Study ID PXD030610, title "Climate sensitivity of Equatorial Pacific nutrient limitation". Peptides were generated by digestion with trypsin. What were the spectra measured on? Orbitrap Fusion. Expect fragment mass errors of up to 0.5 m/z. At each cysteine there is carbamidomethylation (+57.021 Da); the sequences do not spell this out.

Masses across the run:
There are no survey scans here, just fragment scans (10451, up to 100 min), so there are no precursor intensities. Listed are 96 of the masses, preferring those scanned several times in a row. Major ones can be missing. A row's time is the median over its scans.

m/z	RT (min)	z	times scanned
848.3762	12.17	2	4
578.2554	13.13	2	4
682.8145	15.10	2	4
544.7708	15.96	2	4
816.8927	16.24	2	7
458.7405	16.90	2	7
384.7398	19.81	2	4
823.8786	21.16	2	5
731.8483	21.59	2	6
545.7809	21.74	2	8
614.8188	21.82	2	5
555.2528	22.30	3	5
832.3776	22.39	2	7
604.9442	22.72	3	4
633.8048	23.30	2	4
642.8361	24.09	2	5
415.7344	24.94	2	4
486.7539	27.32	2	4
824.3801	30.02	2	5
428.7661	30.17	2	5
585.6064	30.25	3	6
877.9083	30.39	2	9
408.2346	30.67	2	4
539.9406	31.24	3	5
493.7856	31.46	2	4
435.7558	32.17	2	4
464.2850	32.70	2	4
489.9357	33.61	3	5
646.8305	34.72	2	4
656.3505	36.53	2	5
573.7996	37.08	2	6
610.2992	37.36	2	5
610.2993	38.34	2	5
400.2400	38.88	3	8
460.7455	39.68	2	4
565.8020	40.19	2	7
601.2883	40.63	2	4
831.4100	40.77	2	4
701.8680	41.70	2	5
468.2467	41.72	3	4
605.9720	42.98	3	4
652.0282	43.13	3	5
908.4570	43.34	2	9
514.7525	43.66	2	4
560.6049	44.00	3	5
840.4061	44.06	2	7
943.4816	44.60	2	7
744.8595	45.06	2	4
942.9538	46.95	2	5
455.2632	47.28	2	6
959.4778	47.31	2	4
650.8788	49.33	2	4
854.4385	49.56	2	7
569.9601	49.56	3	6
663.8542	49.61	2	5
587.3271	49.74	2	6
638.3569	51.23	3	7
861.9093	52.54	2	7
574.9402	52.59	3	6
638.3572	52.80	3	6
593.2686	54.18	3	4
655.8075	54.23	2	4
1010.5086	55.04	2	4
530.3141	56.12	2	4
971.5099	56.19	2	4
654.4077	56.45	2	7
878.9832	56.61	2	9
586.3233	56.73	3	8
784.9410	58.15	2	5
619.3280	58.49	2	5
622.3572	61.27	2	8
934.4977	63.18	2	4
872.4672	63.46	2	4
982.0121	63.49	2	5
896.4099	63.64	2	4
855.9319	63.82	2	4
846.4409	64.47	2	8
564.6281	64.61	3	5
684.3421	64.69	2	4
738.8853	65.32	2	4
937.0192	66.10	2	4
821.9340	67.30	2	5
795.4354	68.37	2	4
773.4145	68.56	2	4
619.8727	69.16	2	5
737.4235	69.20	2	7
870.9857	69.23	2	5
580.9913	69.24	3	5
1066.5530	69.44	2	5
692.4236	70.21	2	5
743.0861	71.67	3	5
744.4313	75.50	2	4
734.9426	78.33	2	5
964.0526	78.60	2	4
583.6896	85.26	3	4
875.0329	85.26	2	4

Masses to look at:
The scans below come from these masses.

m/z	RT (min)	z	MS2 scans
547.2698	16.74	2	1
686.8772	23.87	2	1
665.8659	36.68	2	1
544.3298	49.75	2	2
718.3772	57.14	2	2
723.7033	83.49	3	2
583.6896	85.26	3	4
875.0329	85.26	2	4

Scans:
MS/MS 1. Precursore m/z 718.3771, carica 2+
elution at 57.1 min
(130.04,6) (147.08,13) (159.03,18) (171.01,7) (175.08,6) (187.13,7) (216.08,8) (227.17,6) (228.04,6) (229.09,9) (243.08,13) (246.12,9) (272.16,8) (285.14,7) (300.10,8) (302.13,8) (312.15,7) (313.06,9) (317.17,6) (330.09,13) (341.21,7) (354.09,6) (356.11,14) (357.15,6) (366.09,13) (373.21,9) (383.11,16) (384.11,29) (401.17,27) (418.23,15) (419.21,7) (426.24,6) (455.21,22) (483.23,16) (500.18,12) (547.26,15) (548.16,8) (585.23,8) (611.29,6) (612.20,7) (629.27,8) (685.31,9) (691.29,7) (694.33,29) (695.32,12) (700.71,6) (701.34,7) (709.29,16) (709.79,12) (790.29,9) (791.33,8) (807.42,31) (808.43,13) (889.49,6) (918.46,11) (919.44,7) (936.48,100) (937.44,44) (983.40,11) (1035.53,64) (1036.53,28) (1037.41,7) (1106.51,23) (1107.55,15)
Call: TGGNAVELFETAVK
Probability correct: 99%
Annotated peaks: y1+ (147.08) | y2+ (246.12) | y3+ (317.17) | y4+ (418.23) | y5+ (547.26) | y6+ (694.33) | y7+ (807.42) | y8+ (936.48) | y9+ (1035.53) | y10+ (1106.51) | b2+ (159.03) | b3+ (216.08) | b4+ (330.09) | b5+ (401.17) | b6+ (500.18) | b7+ (629.27) | b9+ (889.49) | y1-NH3+ (130.04) | y2-NH3+ (229.09) | y3-NH3+ (300.10) | y8-H2O+ (918.46) | b4-H2O+ (312.15) | b4-NH3+ (313.06) | b5-H2O+ (383.11) | b5-NH3+ (384.11) | b6-NH3+ (483.23) | b7-H2O+ (611.29) | b7-NH3+ (612.20) | a4+ (302.13) | a5+ (373.21) | parent-H2O++ (709.29) | y6+ isotope (695.32) | y7+ isotope (808.43) | y8+ isotope (937.44) | y9+ isotope (1036.53) | y10+ isotope (1107.55)

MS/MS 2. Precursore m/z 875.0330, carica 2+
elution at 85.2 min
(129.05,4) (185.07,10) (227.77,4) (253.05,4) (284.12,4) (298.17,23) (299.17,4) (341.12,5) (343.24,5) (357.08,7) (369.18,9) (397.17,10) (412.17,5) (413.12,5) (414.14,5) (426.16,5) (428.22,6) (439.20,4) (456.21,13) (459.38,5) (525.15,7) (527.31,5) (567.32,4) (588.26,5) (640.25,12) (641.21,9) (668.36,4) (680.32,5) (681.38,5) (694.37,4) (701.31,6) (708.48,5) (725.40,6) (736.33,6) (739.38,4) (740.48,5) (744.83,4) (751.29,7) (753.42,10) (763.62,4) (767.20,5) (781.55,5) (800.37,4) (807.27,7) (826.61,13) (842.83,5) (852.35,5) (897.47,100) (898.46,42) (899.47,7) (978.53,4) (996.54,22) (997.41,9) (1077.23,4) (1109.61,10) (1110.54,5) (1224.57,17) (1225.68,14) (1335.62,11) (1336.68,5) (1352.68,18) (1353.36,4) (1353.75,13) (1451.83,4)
Call: IALVQDLVPVLEQIAK
Probability correct: 99%
Annotated peaks: y5+ (588.26) | y6+ (701.31) | y7+ (800.37) | y8+ (897.47) | y9+ (996.54) | y10+ (1109.61) | y11+ (1224.57) | y12+ (1352.68) | y13+ (1451.83) | b2+ (185.07) | b3+ (298.17) | b4+ (397.17) | b5+ (525.15) | b6+ (640.25) | b7+ (753.42) | b8+ (852.35) | y1-H2O+ (129.05) | y9-H2O+ (978.53) | y12-NH3+ (1335.62) | b7-NH3+ (736.33) | a4+ (369.18) | a7+ (725.40) | y8+ isotope (898.46) | y9+ isotope (997.41) | y10+ isotope (1110.54) | y11+ isotope (1225.68) | y12-NH3+ isotope (1336.68)

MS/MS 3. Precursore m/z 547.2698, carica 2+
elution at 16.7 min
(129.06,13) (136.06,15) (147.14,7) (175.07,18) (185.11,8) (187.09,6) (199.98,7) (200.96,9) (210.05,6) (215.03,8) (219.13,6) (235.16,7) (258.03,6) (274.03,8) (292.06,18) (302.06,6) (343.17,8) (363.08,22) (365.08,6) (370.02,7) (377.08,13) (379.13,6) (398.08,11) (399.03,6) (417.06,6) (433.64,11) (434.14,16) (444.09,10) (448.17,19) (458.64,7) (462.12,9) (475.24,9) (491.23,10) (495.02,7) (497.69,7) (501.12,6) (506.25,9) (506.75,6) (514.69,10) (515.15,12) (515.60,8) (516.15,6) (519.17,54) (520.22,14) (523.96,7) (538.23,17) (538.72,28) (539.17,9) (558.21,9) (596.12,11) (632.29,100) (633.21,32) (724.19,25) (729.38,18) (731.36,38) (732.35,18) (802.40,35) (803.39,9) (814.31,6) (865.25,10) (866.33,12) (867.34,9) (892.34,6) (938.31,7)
Call: GSM[+15.9949]AVLAASDR
Probability correct: 99%
Annotated peaks: y1+ (175.07) | y3+ (377.08) | y4+ (448.17) | y5+ (519.17) | y6+ (632.29) | y7+ (731.36) | y8+ (802.40) | y9++ (475.24) | b3+ (292.06) | b4+ (363.08) | b5+ (462.12) | y5-H2O+ (501.12) | b3-H2O+ (274.03) | b5-H2O+ (444.09) | a5+ (434.14) | parent-H2O++ (538.23) | y5+ isotope (520.22) | y6+ isotope (633.21) | y7+ isotope (732.35) | y8+ isotope (803.39)

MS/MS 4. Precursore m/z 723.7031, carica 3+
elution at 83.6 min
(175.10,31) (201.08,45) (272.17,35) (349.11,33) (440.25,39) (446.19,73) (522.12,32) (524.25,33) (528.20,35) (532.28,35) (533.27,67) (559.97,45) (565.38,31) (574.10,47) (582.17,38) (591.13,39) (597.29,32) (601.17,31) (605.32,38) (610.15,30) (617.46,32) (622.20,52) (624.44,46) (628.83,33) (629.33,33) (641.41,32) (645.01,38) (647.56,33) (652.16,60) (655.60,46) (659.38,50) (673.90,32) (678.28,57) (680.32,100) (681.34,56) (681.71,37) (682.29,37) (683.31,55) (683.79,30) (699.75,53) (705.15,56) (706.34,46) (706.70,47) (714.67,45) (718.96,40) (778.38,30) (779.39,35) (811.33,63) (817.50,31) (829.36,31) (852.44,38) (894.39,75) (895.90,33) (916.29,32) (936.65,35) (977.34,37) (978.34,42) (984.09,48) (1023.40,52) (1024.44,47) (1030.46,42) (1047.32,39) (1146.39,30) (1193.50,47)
Call: EVDKPFLM[+15.9949]AVEDVFSITGR
Probability correct: 99%
Annotated peaks: y1+ (175.10) | y4+ (446.19) | y5+ (533.27) | y6+ (680.32) | y7+ (779.39) | y8+ (894.39) | y9+ (1023.40) | y11+ (1193.50) | y11++ (597.29) | b7+ (829.36) | b9++ (524.25) | b10+ (1146.39) | a2+ (201.08) | y6+ isotope (681.34)

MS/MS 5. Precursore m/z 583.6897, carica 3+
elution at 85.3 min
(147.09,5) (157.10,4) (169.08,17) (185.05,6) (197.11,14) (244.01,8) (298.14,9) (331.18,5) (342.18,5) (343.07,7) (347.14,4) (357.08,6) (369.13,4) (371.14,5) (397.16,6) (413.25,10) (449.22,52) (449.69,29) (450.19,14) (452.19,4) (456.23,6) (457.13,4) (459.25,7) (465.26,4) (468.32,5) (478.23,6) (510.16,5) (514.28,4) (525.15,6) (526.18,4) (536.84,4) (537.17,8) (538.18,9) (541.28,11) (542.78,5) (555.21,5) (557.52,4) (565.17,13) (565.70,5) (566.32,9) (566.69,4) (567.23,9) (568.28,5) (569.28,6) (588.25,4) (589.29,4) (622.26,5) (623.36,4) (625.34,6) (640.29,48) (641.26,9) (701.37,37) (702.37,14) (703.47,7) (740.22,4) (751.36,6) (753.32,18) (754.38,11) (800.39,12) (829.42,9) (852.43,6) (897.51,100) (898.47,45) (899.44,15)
Same neutral mass as scan 2, in a different charge state and at about the same time. Recurring here: that scan's b4+, b6+, b7+, b8+, y5+, y6+, y7+ and y8+.
Call: IALVQDLVPVLEQIAK
Probability correct: 99%
Annotated peaks: y1+ (147.09) | y3+ (331.18) | y4+ (459.25) | y5+ (588.25) | y6+ (701.37) | y7+ (800.39) | y8+ (897.51) | y8++ (449.22) | b2+ (185.05) | b3+ (298.14) | b4+ (397.16) | b6+ (640.29) | b7+ (753.32) | b8+ (852.43) | b6-H2O+ (622.26) | a2+ (157.10) | b6+ isotope (641.26) | y6+ isotope (702.37) | b7+ isotope (754.38) | y8+ isotope (898.47)

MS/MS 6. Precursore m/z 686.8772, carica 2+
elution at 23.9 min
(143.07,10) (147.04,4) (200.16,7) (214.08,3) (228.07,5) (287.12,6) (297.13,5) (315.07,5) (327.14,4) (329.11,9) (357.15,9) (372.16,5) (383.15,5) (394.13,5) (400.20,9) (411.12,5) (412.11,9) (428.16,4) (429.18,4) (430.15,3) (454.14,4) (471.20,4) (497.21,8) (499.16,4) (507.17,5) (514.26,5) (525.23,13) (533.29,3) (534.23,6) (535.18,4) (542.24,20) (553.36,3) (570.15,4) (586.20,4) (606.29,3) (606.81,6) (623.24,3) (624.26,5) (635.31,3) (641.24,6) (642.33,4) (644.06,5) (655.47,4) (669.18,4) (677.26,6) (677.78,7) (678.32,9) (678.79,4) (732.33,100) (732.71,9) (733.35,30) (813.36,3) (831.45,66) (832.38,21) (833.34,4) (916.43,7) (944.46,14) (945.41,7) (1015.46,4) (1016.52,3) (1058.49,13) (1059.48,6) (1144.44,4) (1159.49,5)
Call: AAATNIVPTSTGAAK
Probability correct: 99%
Annotated peaks: y1+ (147.04) | y6+ (534.23) | y7+ (635.31) | y8+ (732.33) | y9+ (831.45) | y10+ (944.46) | y11+ (1058.49) | y12+ (1159.49) | b2+ (143.07) | b3+ (214.08) | b4+ (315.07) | b6+ (542.24) | b7+ (641.24) | y2-H2O+ (200.16) | y4-NH3+ (329.11) | y9-H2O+ (813.36) | b4-H2O+ (297.13) | b5-H2O+ (411.12) | b5-NH3+ (412.11) | b6-NH3+ (525.23) | b7-H2O+ (623.24) | b7-NH3+ (624.26) | a4+ (287.12) | a6+ (514.26) | parent-H2O++ (677.78) | y9+ isotope (832.38) | y10+ isotope (945.41) | y11+ isotope (1059.48)

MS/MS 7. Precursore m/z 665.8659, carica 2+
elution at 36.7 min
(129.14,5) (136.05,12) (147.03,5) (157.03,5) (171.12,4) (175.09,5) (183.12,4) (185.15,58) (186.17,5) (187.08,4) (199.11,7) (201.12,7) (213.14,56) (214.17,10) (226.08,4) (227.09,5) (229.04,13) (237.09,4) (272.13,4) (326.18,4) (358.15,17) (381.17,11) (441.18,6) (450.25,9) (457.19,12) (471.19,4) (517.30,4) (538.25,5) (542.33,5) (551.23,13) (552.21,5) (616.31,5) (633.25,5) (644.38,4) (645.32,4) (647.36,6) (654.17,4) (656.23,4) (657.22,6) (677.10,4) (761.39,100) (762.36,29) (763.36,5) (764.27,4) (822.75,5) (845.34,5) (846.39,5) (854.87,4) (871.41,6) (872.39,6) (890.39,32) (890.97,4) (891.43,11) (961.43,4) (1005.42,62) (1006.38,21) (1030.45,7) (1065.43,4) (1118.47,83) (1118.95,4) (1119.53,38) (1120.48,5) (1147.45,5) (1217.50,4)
Call: IVIDEPITSSTR
Probability correct: 99%
Annotated peaks: y1+ (175.09) | y4+ (450.25) | y5+ (551.23) | y7+ (761.39) | y7++ (381.17) | y8+ (890.39) | y9+ (1005.42) | y10+ (1118.47) | y11+ (1217.50) | b2+ (213.14) | b3+ (326.18) | b4+ (441.18) | y1-H2O+ (157.03) | y6-NH3+ (647.36) | y8-H2O+ (872.39) | a2+ (185.15) | a5+ (542.33) | y9+ isotope (1006.38)

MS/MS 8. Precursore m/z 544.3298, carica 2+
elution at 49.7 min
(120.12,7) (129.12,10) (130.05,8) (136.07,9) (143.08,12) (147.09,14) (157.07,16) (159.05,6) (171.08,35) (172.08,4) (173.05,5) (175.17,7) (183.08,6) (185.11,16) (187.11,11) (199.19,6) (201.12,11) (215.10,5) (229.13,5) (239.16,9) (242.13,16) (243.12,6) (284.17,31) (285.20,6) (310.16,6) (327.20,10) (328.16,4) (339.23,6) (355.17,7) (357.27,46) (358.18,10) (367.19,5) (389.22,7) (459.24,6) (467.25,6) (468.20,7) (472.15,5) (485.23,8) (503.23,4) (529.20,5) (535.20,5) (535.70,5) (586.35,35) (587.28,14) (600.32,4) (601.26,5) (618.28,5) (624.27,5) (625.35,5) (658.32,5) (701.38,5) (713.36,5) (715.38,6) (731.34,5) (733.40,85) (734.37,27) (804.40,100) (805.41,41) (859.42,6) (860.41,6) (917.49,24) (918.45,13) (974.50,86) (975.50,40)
Call: IGIAFTQPLK
Probability correct: 99%
Annotated peaks: y1+ (147.09) | y3+ (357.27) | y5+ (586.35) | y6+ (733.40) | y6++ (367.19) | y7+ (804.40) | y8+ (917.49) | y8++ (459.24) | y9+ (974.50) | b2+ (171.08) | b3+ (284.17) | b4+ (355.17) | b7+ (731.34) | y1-H2O+ (129.12) | y2-H2O+ (242.13) | y3-H2O+ (339.23) | y4-H2O+ (467.25) | y4-NH3+ (468.20) | y6-H2O+ (715.38) | b7-H2O+ (713.36) | a2+ (143.08) | a4+ (327.20) | F immonium (120.12) | y3+ isotope (358.18) | y5+ isotope (587.28) | y6+ isotope (734.37) | y7+ isotope (805.41) | y8+ isotope (918.45) | y9+ isotope (975.50)

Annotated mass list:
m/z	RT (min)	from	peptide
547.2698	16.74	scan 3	GSM[+15.9949]AVLAASDR
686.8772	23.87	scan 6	AAATNIVPTSTGAAK
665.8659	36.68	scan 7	IVIDEPITSSTR
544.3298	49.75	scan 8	IGIAFTQPLK
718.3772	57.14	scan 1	TGGNAVELFETAVK
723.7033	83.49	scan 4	EVDKPFLM[+15.9949]AVEDVFSITGR
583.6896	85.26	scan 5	IALVQDLVPVLEQIAK
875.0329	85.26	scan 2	IALVQDLVPVLEQIAK